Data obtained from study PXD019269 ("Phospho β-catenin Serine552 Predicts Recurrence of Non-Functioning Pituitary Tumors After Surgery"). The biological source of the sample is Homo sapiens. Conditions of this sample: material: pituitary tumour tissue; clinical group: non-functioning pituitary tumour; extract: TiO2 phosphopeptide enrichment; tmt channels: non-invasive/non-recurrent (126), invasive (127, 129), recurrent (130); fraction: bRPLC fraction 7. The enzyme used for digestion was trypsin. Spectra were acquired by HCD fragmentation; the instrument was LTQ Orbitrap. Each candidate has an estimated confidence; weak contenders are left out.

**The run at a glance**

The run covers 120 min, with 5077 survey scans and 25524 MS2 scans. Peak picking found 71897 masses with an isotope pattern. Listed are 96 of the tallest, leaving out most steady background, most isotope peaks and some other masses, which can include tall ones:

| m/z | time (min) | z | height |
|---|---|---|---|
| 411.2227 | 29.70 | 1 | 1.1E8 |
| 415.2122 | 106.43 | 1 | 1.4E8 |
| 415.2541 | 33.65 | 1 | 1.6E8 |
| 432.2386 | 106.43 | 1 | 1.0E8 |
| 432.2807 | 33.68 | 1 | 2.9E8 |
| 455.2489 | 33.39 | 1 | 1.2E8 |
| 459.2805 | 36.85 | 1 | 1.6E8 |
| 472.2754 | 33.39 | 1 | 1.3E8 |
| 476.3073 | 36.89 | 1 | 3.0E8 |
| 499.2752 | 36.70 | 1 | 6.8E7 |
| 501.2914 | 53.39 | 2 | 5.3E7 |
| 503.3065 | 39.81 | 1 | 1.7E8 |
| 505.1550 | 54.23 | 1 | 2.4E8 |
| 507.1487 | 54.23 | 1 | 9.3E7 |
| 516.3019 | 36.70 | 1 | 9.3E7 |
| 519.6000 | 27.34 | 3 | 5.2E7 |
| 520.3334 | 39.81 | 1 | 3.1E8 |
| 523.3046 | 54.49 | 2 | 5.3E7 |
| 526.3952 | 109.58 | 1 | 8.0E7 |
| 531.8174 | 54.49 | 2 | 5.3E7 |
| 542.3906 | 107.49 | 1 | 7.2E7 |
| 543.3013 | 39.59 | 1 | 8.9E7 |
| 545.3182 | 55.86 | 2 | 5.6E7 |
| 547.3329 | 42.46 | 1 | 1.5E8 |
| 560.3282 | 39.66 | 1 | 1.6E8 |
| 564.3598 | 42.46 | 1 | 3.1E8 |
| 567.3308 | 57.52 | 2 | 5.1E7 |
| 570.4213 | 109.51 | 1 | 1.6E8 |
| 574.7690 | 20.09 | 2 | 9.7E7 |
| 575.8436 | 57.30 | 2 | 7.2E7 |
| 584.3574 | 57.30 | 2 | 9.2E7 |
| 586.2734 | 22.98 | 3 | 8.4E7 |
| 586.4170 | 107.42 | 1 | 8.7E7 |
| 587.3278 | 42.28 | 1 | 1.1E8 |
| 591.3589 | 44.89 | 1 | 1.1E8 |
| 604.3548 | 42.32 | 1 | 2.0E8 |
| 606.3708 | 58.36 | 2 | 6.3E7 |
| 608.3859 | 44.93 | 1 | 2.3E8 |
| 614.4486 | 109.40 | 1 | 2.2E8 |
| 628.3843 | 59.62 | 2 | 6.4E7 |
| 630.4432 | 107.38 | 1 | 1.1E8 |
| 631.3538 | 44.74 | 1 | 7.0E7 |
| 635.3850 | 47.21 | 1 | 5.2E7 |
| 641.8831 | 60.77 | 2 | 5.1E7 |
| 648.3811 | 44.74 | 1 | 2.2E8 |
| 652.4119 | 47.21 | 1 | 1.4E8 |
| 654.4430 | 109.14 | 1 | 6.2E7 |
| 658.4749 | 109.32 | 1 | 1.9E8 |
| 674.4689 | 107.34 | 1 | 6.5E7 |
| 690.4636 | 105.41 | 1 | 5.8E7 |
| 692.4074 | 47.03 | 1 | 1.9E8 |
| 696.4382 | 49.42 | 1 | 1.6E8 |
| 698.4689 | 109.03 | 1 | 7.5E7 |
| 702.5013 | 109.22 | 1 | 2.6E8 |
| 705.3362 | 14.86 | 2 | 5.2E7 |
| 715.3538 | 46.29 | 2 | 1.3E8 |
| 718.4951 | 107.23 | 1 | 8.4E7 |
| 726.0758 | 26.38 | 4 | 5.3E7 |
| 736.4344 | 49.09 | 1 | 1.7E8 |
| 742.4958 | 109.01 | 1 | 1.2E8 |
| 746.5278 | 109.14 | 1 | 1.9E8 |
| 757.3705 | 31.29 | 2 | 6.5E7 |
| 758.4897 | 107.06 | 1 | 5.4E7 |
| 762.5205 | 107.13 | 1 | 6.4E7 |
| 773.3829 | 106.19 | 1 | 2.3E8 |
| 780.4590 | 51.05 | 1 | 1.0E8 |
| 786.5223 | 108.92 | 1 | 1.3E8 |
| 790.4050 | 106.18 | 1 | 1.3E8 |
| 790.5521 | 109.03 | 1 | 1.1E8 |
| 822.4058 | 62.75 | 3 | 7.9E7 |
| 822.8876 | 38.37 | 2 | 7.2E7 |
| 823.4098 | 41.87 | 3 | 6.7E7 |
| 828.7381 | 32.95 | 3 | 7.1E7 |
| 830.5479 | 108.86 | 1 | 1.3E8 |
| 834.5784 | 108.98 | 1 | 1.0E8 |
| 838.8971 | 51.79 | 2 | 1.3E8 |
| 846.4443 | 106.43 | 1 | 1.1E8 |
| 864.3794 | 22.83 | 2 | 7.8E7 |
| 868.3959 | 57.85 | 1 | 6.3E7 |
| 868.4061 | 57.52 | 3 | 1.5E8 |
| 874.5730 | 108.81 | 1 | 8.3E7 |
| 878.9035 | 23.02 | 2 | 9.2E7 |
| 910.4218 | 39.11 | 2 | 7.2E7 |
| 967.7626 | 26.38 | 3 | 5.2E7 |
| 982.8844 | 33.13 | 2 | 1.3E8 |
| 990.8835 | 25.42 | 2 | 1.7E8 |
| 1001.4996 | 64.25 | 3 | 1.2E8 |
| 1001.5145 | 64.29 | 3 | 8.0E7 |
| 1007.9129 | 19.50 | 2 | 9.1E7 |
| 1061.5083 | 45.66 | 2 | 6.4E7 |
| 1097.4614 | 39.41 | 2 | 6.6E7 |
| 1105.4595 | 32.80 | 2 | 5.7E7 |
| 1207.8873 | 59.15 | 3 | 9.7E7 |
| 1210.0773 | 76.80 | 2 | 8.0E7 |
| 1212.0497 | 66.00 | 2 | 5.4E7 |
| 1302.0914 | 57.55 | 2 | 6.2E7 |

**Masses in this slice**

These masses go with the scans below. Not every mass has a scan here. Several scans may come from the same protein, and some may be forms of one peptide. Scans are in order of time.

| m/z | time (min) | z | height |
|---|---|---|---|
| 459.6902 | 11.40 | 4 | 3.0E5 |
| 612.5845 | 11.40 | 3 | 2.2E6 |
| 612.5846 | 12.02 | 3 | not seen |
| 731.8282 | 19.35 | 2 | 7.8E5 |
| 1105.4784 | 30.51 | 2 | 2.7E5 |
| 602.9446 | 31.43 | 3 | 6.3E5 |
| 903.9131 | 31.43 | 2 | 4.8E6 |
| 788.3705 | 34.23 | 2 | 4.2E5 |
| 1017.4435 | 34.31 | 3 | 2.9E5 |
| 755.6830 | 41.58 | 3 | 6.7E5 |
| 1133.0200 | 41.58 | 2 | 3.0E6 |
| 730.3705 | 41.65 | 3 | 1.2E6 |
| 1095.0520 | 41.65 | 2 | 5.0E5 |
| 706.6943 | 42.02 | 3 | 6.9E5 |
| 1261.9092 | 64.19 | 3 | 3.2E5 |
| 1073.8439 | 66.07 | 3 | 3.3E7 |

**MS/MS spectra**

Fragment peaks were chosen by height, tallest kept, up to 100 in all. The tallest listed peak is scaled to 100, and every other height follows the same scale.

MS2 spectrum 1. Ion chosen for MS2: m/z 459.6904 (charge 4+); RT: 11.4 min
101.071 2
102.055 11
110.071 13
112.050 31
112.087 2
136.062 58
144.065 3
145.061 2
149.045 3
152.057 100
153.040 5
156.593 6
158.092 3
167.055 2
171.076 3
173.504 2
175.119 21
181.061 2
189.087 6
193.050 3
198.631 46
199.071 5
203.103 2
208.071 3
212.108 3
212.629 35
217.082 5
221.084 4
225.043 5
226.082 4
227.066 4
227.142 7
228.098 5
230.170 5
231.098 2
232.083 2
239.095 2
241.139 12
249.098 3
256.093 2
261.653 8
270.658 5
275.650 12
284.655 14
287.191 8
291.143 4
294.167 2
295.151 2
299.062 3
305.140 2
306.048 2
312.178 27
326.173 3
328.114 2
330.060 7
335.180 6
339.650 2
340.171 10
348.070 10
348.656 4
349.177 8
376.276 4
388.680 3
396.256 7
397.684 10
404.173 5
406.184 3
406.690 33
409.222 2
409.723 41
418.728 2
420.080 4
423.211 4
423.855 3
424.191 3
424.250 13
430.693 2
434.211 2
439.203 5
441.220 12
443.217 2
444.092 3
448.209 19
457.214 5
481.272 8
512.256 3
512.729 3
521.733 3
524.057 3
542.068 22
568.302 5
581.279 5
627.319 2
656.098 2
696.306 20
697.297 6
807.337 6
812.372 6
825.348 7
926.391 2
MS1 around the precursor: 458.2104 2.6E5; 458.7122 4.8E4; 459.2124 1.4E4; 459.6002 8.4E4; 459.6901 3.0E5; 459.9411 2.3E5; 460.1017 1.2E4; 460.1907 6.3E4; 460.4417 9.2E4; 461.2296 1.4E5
Putative IDs:
1) (+229.16)-GHGSEDTEDS(+79.97)AEHR (confidence 0.99)
Source protein: Sarcoplasmic reticulum histidine-rich calcium-binding protein (HRC, P23327)
Explained peaks: 175.119 [y1] | 312.178 [y2] | 156.593 [y2++] | 441.220 [y3] | 512.256 [y4] | 287.191 [b1] | 424.250 [b2] | 212.629 [b2++] | 481.272 [b3] | 241.139 [b3++] | 568.302 [b4] | 284.655 [b4++] | 349.177 [b5++] | 812.372 [b6] | 406.690 [b6++] | 457.214 [b7++] | 521.733 [b8++] | 158.092 [y1-NH3] | 294.167 [y2-H2O] | 295.151 [y2-NH3] | 423.211 [y3-H2O] | 424.191 [y3-NH3] | 212.108 [y3-H2O++] | 581.279 [y5-H3PO4] | 291.143 [y5-H3PO4++] | 696.306 [y6-H3PO4] | 348.656 [y6-H3PO4++] | 825.348 [y7-H3PO4] | 926.391 [y8-H3PO4] | 275.650 [b4-H2O++] | 340.171 [b5-H2O++] | 397.684 [b6-H2O++] | 448.209 [b7-H2O++] | 512.729 [b8-H2O++] | 396.256 [a2] | 145.061 [internal GS] | 189.087 [internal SE-CO] | 199.071 [internal SE-H2O] | 203.103 [internal TE-CO] | 217.082 [internal SE] | 231.098 [internal TE] | 102.055 [imm. E] | 110.071 [imm. H] | 112.087 [imm. R-NH3] | 230.170 [intact tag]

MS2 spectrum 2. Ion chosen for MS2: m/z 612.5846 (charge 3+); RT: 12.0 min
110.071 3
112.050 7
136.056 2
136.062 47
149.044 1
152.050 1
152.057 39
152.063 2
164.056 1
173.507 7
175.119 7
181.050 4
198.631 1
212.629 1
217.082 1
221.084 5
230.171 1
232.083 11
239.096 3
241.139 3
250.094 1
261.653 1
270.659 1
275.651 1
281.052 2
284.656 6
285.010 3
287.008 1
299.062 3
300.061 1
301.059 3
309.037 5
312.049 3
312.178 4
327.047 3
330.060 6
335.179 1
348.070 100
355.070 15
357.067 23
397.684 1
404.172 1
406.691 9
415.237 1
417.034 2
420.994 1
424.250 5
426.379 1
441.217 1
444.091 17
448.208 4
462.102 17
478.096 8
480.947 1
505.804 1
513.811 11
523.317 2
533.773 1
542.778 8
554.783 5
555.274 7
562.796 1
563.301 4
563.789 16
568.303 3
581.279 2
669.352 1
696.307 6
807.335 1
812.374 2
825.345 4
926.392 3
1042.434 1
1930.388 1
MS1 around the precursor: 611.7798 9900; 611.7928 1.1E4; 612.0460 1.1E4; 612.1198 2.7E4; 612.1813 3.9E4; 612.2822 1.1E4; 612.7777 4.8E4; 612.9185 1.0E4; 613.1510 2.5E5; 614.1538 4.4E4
The same neutral mass as scan 1, in a different charge state. Recurring here: that scan's b3++, b4, b4++, b6, b6++, y1, y2 and y3.
Putative IDs:
1) (+229.16)-GHGSEDTEDS(+79.97)AEHR (confidence 0.80)
2) (+229.16)-GHGSEDT(+79.97)EDSAEHR (confidence 0.10)
Source protein: Sarcoplasmic reticulum histidine-rich calcium-binding protein (HRC, P23327)
Explained peaks for the first candidate: 175.119 [y1] | 312.178 [y2] | 441.217 [y3] | 424.250 [b2] | 212.629 [b2++] | 241.139 [b3++] | 568.303 [b4] | 284.656 [b4++] | 812.374 [b6] | 406.691 [b6++] | 581.279 [y5-H3PO4] | 696.307 [y6-H3PO4] | 825.345 [y7-H3PO4] | 926.392 [y8-H3PO4] | 275.651 [b4-H2O++] | 397.684 [b6-H2O++] | 448.208 [b7-H2O++] | 110.071 [imm. H] | 230.171 [intact tag]

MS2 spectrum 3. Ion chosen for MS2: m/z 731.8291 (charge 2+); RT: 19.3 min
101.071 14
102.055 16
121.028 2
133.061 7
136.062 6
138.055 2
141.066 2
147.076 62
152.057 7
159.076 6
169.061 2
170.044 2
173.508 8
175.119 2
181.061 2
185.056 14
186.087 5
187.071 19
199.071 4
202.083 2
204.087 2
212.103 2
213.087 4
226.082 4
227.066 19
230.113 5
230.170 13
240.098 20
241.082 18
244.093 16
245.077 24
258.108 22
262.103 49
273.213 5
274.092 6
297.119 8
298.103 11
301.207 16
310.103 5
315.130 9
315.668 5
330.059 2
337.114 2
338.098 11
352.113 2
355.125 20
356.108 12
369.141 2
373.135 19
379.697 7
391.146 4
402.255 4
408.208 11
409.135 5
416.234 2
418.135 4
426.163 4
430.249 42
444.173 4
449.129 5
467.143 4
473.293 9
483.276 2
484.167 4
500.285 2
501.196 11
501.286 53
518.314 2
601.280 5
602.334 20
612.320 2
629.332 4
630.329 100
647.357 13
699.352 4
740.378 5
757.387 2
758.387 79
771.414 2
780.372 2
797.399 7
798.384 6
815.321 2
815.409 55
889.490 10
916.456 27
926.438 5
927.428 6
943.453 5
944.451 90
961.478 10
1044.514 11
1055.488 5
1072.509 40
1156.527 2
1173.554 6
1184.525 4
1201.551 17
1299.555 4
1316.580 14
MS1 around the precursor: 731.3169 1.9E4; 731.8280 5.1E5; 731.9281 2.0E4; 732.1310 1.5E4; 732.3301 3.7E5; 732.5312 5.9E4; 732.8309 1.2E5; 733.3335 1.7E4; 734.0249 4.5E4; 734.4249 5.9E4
Putative IDs:
1) (+229.16)-AEAEQGEQEDQ (confidence 0.99)
Source protein: Coiled-coil domain-containing protein 8 (CCDC8, Q9H0W5)
Explained peaks: 147.076 [y1] | 262.103 [y2] | 391.146 [y3] | 301.207 [b1] | 430.249 [b2] | 501.286 [b3] | 630.329 [b4] | 758.387 [b5] | 815.409 [b6] | 944.451 [b7] | 1072.509 [b8] | 1201.551 [b9] | 1316.580 [b10] | 244.093 [y2-H2O] | 245.077 [y2-NH3] | 373.135 [y3-H2O] | 501.196 [y4-H2O] | 815.321 [y7-H2O] | 483.276 [b3-H2O] | 612.320 [b4-H2O] | 740.378 [b5-H2O] | 797.399 [b6-H2O] | 798.384 [b6-NH3] | 926.438 [b7-H2O] | 927.428 [b7-NH3] | 1055.488 [b8-NH3] | 1184.525 [b9-NH3] | 1299.555 [b10-NH3] | 273.213 [a1] | 402.255 [a2] | 473.293 [a3] | 602.334 [a4] | 916.456 [a7] | 1044.514 [a8] | 1173.554 [a9] | 159.076 [internal GE-CO] | 169.061 [internal GE-H2O] | 186.087 [internal QG] | 187.071 [internal GE] | 230.113 [internal EQ-CO] | 240.098 [internal EQ-H2O] | 258.108 [internal EQ] | 297.119 [internal EQG-H2O] | 315.130 [internal EQG] | 444.173 [internal EQGE] | 101.071 [imm. Q] | 102.055 [imm. E] | 230.170 [intact tag]

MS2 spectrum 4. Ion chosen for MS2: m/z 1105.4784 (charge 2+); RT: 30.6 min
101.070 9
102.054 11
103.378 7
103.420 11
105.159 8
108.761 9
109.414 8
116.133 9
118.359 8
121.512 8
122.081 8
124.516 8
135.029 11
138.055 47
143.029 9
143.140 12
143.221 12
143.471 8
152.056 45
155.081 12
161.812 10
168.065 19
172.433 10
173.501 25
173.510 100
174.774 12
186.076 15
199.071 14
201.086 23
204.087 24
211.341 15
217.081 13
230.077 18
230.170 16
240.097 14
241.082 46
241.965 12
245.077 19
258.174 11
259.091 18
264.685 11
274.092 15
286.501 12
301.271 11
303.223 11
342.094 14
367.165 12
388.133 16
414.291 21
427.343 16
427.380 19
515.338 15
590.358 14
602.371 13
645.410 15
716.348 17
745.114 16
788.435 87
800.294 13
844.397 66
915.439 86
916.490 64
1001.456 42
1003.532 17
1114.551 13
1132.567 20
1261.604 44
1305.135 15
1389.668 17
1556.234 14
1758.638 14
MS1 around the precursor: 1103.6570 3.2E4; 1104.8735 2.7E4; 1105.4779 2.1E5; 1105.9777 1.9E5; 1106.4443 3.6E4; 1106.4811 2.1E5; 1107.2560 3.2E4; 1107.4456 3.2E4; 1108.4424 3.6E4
Putative IDs:
1) (+229.16)-ALTSADGASEEQSQNDEDN (confidence 0.99)
Source protein: Small ribosomal subunit protein mS27 (MRPS27, Q92552)
Explained peaks: 414.291 [b2] | 515.338 [b3] | 602.371 [b4] | 788.435 [b6] | 916.490 [b8] | 1003.532 [b9] | 1132.567 [b10] | 1261.604 [b11] | 1389.668 [b12] | 230.077 [y2-H2O] | 1114.551 [b10-H2O] | 101.070 [imm. Q] | 102.054 [imm. E] | 230.170 [intact tag]

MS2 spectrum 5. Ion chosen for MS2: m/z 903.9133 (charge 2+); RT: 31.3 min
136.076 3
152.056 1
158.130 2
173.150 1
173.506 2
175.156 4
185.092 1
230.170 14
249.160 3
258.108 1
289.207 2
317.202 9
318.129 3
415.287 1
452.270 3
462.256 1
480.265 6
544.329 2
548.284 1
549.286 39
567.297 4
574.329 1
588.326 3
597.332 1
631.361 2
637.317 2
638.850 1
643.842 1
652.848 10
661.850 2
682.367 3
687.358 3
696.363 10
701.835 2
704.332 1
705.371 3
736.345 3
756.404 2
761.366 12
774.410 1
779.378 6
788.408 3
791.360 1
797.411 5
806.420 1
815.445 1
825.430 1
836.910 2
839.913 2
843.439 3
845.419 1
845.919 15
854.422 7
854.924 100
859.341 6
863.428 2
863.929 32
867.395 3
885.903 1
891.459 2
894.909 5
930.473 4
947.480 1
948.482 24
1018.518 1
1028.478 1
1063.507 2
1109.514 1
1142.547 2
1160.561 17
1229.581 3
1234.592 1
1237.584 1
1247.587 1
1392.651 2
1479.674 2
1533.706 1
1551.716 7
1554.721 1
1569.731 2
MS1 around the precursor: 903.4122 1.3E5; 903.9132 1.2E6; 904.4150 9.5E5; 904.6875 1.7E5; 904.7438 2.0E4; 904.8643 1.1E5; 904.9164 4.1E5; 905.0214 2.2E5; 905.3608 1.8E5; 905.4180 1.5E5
Putative IDs:
1) (+229.16)-SYS(+79.97)PDGK(+229.16)ESPSD (confidence 0.99)
Source protein: Matrin-3 (MATR3, P43243)
Explained peaks: 318.129 [y3] | 891.459 [y6] | 948.482 [y7] | 1063.507 [y8] | 1160.561 [y9] | 317.202 [b1] | 480.265 [b2] | 859.341 [b5] | 637.317 [b7++] | 701.835 [b8++] | 930.473 [y7-H2O] | 1142.547 [y9-H2O] | 1229.581 [y10-H3PO4] | 1392.651 [y11-H3PO4] | 462.256 [b2-H2O] | 549.286 [b3-H3PO4] | 761.366 [b5-H3PO4] | 588.326 [b7-H3PO4++] | 652.848 [b8-H3PO4++] | 696.363 [b9-H3PO4++] | 736.345 [b9-H2O++] | 1569.731 [b10-NH3] | 788.408 [b11-H3PO4++] | 289.207 [a1] | 452.270 [a2] | 854.924 [parent-H3PO4++] | 894.909 [parent-H2O++] | 185.092 [internal SP] | 415.287 [internal GK(+229.16)] | 544.329 [internal GK(+229.16)E] | 631.361 [internal GK(+229.16)ES] | 756.404 [internal PDGK(+229.16)E] | 843.439 [internal PDGK(+229.16)ES] | 136.076 [imm. Y] | 230.170 [intact tag]

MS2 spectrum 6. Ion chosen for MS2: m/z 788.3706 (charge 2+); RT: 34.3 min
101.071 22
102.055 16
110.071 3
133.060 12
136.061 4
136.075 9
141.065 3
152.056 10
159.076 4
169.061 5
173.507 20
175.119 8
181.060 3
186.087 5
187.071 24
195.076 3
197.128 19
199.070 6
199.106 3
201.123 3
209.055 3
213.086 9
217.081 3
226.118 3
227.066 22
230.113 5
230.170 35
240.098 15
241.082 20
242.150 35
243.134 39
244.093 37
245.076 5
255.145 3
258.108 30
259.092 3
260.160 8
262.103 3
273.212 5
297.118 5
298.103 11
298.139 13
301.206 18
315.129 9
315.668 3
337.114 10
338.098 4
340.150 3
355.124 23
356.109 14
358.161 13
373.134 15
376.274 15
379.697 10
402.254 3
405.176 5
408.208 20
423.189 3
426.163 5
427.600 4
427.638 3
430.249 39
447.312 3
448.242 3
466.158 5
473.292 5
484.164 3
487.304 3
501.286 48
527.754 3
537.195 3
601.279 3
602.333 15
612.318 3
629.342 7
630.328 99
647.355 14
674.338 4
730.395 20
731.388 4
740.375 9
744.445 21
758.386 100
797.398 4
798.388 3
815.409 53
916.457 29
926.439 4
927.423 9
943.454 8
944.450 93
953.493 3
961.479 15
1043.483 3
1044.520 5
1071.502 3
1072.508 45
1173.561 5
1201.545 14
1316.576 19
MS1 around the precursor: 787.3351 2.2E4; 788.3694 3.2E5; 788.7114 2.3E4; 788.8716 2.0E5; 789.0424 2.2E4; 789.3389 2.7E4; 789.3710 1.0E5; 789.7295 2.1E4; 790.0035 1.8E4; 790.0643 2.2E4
Compared with scan 3, the neutral mass is about 113.08 Da heavier. The peaks in common include scan 3's b3, b4, b5, b6, b7, b8, b9 and b10. Shifted by that mass: that scan's y1 to 260.160 (y2 here).
Putative IDs:
1) (+229.16)-AEAEQGEQEDQL (confidence 0.99)
Source protein: Coiled-coil domain-containing protein 8 (CCDC8, Q9H0W5)
Explained peaks: 260.160 [y2] | 301.206 [b1] | 430.249 [b2] | 501.286 [b3] | 630.328 [b4] | 758.386 [b5] | 815.409 [b6] | 944.450 [b7] | 1072.508 [b8] | 1201.545 [b9] | 1316.576 [b10] | 242.150 [y2-H2O] | 243.134 [y2-NH3] | 358.161 [y3-NH3] | 612.318 [b4-H2O] | 740.375 [b5-H2O] | 797.398 [b6-H2O] | 798.388 [b6-NH3] | 926.439 [b7-H2O] | 927.423 [b7-NH3] | 273.212 [a1] | 402.254 [a2] | 473.292 [a3] | 602.333 [a4] | 730.395 [a5] | 916.457 [a7] | 1044.520 [a8] | 1173.561 [a9] | 159.076 [internal GE-CO] | 169.061 [internal GE-H2O] | 186.087 [internal QG] | 187.071 [internal GE] | 217.081 [internal ED-CO] | 227.066 [internal ED-H2O] | 230.113 [internal EQ-CO] | 240.098 [internal EQ-H2O] | 244.093 [internal DQ] | 245.076 [internal ED] | 258.108 [internal EQ] | 297.118 [internal EQG-H2O] | 315.129 [internal EQG] | 355.124 [internal QED-H2O] | 373.134 [internal QED] | 101.071 [imm. Q] | 102.055 [imm. E] | 230.170 [intact tag]

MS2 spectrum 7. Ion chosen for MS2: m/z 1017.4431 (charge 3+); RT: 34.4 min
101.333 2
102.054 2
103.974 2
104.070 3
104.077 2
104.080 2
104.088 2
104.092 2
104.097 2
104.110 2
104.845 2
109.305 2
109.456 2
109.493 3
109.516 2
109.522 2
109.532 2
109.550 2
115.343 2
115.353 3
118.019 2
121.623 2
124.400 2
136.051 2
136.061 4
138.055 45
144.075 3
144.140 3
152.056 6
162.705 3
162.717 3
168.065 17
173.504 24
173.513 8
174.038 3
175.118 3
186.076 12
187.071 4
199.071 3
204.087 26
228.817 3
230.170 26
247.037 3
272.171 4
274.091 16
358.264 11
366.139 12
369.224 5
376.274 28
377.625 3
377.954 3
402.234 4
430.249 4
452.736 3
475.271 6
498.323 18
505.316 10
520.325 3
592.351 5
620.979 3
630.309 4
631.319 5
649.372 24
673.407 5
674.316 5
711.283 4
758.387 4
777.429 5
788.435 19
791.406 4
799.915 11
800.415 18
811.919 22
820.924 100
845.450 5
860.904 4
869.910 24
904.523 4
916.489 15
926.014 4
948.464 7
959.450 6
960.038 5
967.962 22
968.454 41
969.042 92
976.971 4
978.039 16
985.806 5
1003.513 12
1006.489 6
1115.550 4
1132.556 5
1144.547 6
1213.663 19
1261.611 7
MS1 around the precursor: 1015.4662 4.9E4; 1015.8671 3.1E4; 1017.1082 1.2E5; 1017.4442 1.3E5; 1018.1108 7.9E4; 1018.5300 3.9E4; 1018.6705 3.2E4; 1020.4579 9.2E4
Putative IDs:
1) (+229.16)-ALTSADGASEEQS(+79.97)QN(+0.98)DEDNQGSEK(+229.16) with an M+1 precursor (confidence 0.55)
2) (+229.16)-ALTSADGASEEQS(+79.97)Q(+0.98)NDEDNQGSEK(+229.16) with an M+1 precursor (confidence 0.15)
3) (+229.16)-ALTSADGASEEQ(+0.98)S(+79.97)QNDEDNQGSEK(+229.16) with an M+1 precursor (confidence 0.15)
Source protein: Small ribosomal subunit protein mS27 (MRPS27, Q92552)
Explained peaks for the first candidate: 376.274 [y1] | 505.316 [y2] | 592.351 [y3] | 649.372 [y4] | 777.429 [y5] | 1006.489 [y7] | 673.407 [b5] | 788.435 [b6] | 845.450 [b7] | 916.489 [b8] | 1003.513 [b9] | 1132.556 [b10] | 1261.611 [b11] | 358.264 [y1-H2O] | 102.054 [imm. E] | 230.170 [intact tag]

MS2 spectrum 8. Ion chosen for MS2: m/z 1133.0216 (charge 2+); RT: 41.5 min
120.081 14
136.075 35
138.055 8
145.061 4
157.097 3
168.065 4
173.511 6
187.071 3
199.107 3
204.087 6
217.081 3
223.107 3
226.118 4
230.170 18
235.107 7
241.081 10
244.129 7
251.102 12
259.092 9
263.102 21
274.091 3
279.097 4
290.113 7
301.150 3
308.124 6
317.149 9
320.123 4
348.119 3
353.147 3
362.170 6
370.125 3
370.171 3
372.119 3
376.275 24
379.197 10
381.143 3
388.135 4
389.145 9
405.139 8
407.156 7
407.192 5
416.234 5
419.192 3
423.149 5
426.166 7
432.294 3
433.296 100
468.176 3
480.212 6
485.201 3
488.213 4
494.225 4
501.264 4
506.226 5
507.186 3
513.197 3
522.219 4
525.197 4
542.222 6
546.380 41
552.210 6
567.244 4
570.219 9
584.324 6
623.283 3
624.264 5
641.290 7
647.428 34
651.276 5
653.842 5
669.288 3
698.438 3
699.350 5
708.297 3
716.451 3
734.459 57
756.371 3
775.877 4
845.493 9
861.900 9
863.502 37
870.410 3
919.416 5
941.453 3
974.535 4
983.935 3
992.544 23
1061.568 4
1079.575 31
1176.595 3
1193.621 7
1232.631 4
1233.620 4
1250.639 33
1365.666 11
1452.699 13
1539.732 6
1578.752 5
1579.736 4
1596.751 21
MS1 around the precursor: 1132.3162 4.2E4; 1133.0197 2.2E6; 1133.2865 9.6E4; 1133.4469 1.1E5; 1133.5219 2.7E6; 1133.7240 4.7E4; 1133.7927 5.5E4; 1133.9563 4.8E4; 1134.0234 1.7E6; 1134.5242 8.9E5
Putative IDs:
1) FDYSGVGSSDGNSEESTLGK(+229.16) (confidence 0.99)
Source protein: Palmitoyl-protein thioesterase ABHD10, mitochondrial (ABHD10, Q9NUJ1)
Explained peaks: 376.275 [y1] | 433.296 [y2] | 546.380 [y3] | 647.428 [y4] | 734.459 [y5] | 863.502 [y6] | 992.544 [y7] | 1079.575 [y8] | 1193.621 [y9] | 1250.639 [y10] | 1365.666 [y11] | 1452.699 [y12] | 1539.732 [y13] | 1596.751 [y14] | 263.102 [b2] | 426.166 [b3] | 513.197 [b4] | 570.219 [b5] | 669.288 [b6] | 716.451 [y5-H2O] | 845.493 [y6-H2O] | 974.535 [y7-H2O] | 1061.568 [y8-H2O] | 1176.595 [y9-NH3] | 1232.631 [y10-H2O] | 1233.620 [y10-NH3] | 1578.752 [y14-H2O] | 1579.736 [y14-NH3] | 552.210 [b5-H2O] | 651.276 [b6-H2O] | 708.297 [b7-H2O] | 235.107 [a2] | 485.201 [a4] | 542.222 [a5] | 641.290 [a6] | 145.061 [internal SG] | 157.097 [internal GV] | 217.081 [internal SE] | 223.107 [internal YS-CO] | 226.118 [internal SGV-H2O] | 241.081 [internal EE-H2O] | 244.129 [internal SGV] | 251.102 [internal YS] | 259.092 [internal EE] | 279.097 [internal DY] | 290.113 [internal YSG-H2O] | 301.150 [internal SGVG] | 308.124 [internal YSG] | 407.192 [internal YSGV] | 423.149 [internal DYSG] | 120.081 [imm. F] | 136.075 [imm. Y] | 230.170 [intact tag]

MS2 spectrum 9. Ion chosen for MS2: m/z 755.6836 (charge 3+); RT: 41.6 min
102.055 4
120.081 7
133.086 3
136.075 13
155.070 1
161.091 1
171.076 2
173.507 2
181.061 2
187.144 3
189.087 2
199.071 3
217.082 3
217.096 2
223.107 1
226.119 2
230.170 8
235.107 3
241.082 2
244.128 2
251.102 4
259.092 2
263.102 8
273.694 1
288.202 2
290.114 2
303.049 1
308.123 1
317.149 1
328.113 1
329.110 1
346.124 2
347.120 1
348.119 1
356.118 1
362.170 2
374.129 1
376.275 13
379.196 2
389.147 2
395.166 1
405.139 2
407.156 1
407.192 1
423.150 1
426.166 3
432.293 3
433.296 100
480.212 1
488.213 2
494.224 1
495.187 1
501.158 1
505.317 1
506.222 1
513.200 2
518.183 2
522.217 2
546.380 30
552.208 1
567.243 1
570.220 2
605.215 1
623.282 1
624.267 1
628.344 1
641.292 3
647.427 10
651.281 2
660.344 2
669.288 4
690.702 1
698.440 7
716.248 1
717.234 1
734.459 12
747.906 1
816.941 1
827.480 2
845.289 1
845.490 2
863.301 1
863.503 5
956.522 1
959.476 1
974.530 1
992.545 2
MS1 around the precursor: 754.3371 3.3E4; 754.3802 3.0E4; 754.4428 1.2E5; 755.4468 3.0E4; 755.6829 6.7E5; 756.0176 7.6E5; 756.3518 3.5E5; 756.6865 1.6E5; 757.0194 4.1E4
The same neutral mass as scan 8, at another charge and at about the same time. The peaks in common include that scan's b6, y1, y2, y3, y4, y5, y6 and y7.
Putative IDs:
1) FDYSGVGSSDGNSEESTLGK(+229.16) (confidence 0.99)
Source protein: Palmitoyl-protein thioesterase ABHD10, mitochondrial (ABHD10, Q9NUJ1)
Explained peaks: 376.275 [y1] | 433.296 [y2] | 546.380 [y3] | 273.694 [y3++] | 647.427 [y4] | 734.459 [y5] | 863.503 [y6] | 992.545 [y7] | 263.102 [b2] | 426.166 [b3] | 513.200 [b4] | 570.220 [b5] | 669.288 [b6] | 845.490 [y6-H2O] | 974.530 [y7-H2O] | 495.187 [b4-H2O] | 552.208 [b5-H2O] | 651.281 [b6-H2O] | 235.107 [a2] | 641.292 [a6] | 161.091 [internal ST-CO] | 171.076 [internal ST-H2O] | 189.087 [internal ST] | 199.071 [internal SE-H2O] | 217.082 [internal SE] | 223.107 [internal YS-CO] | 226.119 [internal SGV-H2O] | 241.082 [internal EE-H2O] | 244.128 [internal SGV] | 251.102 [internal YS] | 259.092 [internal EE] | 290.114 [internal YSG-H2O] | 308.123 [internal YSG] | 328.113 [internal SEE-H2O] | 346.124 [internal SEE] | 347.120 [internal GSSD] | 374.129 [internal SDGN] | 407.192 [internal YSGV] | 423.150 [internal DYSG] | 102.055 [imm. E] | 120.081 [imm. F] | 136.075 [imm. Y] | 230.170 [intact tag]

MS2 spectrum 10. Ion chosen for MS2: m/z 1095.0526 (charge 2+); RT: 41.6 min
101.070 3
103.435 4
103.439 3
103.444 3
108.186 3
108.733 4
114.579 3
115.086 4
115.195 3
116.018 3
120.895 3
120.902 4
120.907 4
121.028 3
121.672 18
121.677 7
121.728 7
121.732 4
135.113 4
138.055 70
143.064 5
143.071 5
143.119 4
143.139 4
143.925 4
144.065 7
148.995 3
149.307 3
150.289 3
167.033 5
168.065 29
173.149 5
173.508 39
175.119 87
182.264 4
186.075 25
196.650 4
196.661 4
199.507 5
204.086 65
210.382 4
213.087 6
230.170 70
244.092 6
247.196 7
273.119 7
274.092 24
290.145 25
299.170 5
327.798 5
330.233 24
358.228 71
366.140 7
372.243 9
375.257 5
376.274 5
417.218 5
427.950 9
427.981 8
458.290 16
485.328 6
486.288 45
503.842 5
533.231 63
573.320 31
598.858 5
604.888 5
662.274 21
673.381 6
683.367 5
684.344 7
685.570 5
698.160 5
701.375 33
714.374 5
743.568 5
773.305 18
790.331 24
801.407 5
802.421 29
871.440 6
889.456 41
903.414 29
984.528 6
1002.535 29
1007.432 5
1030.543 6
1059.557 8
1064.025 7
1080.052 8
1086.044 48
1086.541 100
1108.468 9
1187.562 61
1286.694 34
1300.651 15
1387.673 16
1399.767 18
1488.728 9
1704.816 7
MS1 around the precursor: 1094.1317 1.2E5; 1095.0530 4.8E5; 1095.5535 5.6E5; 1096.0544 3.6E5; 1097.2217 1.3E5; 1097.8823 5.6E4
Putative IDs:
1) (+229.16)-QQSQTSIGQVIQEGGEDR (confidence 0.99)
Source protein: Intraflagellar transport protein 81 homolog (IFT81, Q8WYA0)
Explained peaks: 175.119 [y1] | 290.145 [y2] | 533.231 [y5] | 662.274 [y6] | 790.331 [y7] | 903.414 [y8] | 1187.562 [y11] | 1300.651 [y12] | 1387.673 [y13] | 1488.728 [y14] | 358.228 [b1] | 486.288 [b2] | 573.320 [b3] | 701.375 [b4] | 802.421 [b5] | 889.456 [b6] | 1002.535 [b7] | 1059.557 [b8] | 1286.694 [b10] | 1399.767 [b11] | 273.119 [y2-NH3] | 773.305 [y7-NH3] | 683.367 [b4-H2O] | 684.344 [b4-NH3] | 871.440 [b6-H2O] | 984.528 [b7-H2O] | 330.233 [a1] | 458.290 [a2] | 673.381 [a4] | 1086.044 [parent-H2O++] | 1086.541 [parent-NH3++] | 244.092 [internal EGG] | 299.170 [internal IGQ] | 101.070 [imm. Q] | 230.170 [intact tag]

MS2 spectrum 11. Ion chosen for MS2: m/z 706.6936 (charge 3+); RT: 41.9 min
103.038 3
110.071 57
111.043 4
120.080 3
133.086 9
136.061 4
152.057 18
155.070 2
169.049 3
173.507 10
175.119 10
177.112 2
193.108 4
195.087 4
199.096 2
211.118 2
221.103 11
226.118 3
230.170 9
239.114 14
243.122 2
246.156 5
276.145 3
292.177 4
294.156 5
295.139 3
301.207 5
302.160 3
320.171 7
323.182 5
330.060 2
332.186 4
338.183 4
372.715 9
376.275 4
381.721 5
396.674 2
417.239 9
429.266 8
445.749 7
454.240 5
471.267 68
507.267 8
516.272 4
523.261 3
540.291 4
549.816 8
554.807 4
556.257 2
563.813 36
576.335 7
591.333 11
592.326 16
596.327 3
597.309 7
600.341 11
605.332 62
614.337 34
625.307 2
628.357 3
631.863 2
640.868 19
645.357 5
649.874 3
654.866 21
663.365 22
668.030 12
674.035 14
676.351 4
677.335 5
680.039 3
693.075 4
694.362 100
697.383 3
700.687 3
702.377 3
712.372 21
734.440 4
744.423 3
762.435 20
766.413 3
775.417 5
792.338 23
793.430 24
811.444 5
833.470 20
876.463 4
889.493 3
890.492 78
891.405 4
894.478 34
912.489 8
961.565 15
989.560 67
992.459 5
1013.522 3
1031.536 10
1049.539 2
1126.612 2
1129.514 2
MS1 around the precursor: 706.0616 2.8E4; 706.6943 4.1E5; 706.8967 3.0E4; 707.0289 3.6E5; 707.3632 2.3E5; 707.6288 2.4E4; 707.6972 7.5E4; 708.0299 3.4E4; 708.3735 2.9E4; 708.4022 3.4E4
Putative IDs:
1) (+229.16)-AQFSVAGVHTVPGS(+79.97)PQAR (confidence 0.99)
Source protein: Tensin-1 (TNS1, Q9HBL0)
Explained peaks: 175.119 [y1] | 246.156 [y2] | 471.267 [y4] | 792.338 [y7] | 396.674 [y7++] | 891.405 [y8] | 992.459 [y9] | 1129.514 [y10] | 301.207 [b1] | 429.266 [b2] | 576.335 [b3] | 663.365 [b4] | 762.435 [b5] | 833.470 [b6] | 890.492 [b7] | 989.560 [b8] | 1126.612 [b9] | 563.813 [b9++] | 614.337 [b10++] | 454.240 [y4-NH3] | 540.291 [y5-H3PO4] | 597.309 [y6-H3PO4] | 694.362 [y7-H3PO4] | 793.430 [y8-H3PO4] | 894.478 [y9-H3PO4] | 1031.536 [y10-H3PO4] | 516.272 [y10-H3PO4++] | 556.257 [y10-H2O++] | 645.357 [b4-H2O] | 744.423 [b5-H2O] | 554.807 [b9-H2O++] | 605.332 [b10-H2O++] | 654.866 [b11-H2O++] | 775.417 [b14-H3PO4++] | 734.440 [a5] | 961.565 [a8] | 674.035 [parent-H3PO4+++] | 700.687 [parent-H2O+++] | 211.118 [internal HT-CO] | 221.103 [internal HT-H2O] | 226.118 [internal PQ] | 239.114 [internal HT] | 294.156 [internal GVH] | 320.171 [internal VHT-H2O] | 338.183 [internal VHT] | 110.071 [imm. H] | 120.080 [imm. F] | 230.170 [intact tag]

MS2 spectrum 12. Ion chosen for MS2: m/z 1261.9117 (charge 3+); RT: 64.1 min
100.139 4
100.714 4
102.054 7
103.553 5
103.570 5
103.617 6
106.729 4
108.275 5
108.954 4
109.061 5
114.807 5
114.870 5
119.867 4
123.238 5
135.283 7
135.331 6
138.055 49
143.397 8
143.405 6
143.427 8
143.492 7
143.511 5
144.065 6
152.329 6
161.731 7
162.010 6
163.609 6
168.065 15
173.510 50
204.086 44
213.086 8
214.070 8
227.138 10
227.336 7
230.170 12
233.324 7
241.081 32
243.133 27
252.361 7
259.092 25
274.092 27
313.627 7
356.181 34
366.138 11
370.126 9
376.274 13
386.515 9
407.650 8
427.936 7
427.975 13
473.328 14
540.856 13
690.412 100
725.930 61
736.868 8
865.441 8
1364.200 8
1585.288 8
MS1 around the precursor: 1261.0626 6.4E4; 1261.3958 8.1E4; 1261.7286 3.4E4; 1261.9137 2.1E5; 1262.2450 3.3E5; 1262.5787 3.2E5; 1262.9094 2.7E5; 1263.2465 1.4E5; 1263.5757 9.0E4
Putative IDs:
1) (+42.01)-ALEVGDM(+15.99)EDGQLS(+79.97)DSDSDMTVAPSDRPLQLPK(+229.16) (confidence 0.15)
2) (+42.01)-ALEVGDM(+15.99)EDGQLSDS(+79.97)DSDMTVAPSDRPLQLPK(+229.16) (confidence 0.15)
3) (+42.01)-ALEVGDM(+15.99)EDGQLSDSDS(+79.97)DMTVAPSDRPLQLPK(+229.16) (confidence 0.10)
4) (+42.01)-ALEVGDMEDGQLS(+79.97)DSDSDM(+15.99)TVAPSDRPLQLPK(+229.16) (confidence 0.10)
Source protein: Phosphorylated adapter RNA export protein (PHAX, Q9H814), if the peptide is right
Explained peaks for the first candidate: 376.274 [y1] | 473.328 [y2] | 540.856 [y7++] | 690.412 [y10++] | 725.930 [y11++] | 227.138 [b2] | 356.181 [b3] | 102.054 [imm. E] | 230.170 [intact tag]

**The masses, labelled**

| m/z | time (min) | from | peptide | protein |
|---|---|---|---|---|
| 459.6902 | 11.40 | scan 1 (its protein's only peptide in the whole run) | (+229.16)-GHGSEDTEDS(+79.97)AEHR | HRC (rests on one peptide) |
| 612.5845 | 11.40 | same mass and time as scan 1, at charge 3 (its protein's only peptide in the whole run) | (+229.16)-GHGSEDTEDS(+79.97)AEHR | HRC (rests on one peptide) |
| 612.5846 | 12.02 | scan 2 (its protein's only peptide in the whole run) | (+229.16)-GHGSEDTEDS(+79.97)AEHR (site uncertain) | HRC (rests on one peptide) |
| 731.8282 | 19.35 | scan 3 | (+229.16)-AEAEQGEQEDQ | CCDC8 |
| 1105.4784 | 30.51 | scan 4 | (+229.16)-ALTSADGASEEQSQNDEDN | MRPS27 |
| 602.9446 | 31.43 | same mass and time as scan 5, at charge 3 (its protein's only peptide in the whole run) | (+229.16)-SYS(+79.97)PDGK(+229.16)ESPSD | MATR3 (rests on one peptide) |
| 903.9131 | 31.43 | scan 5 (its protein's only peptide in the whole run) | (+229.16)-SYS(+79.97)PDGK(+229.16)ESPSD | MATR3 (rests on one peptide) |
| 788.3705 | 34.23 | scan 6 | (+229.16)-AEAEQGEQEDQL | CCDC8 |
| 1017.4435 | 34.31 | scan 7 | (+229.16)-ALTSADGASEEQS(+79.97)QN(+0.98)DEDNQGSEK(+229.16) with an M+1 precursor (uncertain) | MRPS27 |
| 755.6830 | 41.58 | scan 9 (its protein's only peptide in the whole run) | FDYSGVGSSDGNSEESTLGK(+229.16) | ABHD10 (rests on one peptide) |
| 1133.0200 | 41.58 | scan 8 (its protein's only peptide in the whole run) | FDYSGVGSSDGNSEESTLGK(+229.16) | ABHD10 (rests on one peptide) |
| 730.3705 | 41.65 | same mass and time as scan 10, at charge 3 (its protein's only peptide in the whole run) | (+229.16)-QQSQTSIGQVIQEGGEDR | IFT81 (rests on one peptide) |
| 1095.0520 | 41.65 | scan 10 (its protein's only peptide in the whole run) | (+229.16)-QQSQTSIGQVIQEGGEDR | IFT81 (rests on one peptide) |
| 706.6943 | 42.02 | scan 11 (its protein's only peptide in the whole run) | (+229.16)-AQFSVAGVHTVPGS(+79.97)PQAR | TNS1 (rests on one peptide) |
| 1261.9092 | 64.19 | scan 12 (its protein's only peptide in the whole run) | (+42.01)-ALEVGDM(+15.99)EDGQLS(+79.97)DSDSDMTVAPSDRPLQLPK(+229.16) (only a guess) | PHAX, if the peptide is right (rests on one peptide) |
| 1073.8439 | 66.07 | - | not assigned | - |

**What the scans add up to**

- Scans 3 and 6: 2 peptides of Coiled-coil domain-containing protein 8 (CCDC8, Q9H0W5). These scans cover residues 527-538 of its 538 residues.
- Scans 4 and 7: 2 peptides of Small ribosomal subunit protein mS27 (MRPS27, Q92552). These scans cover residues 289-312 of its 414 residues.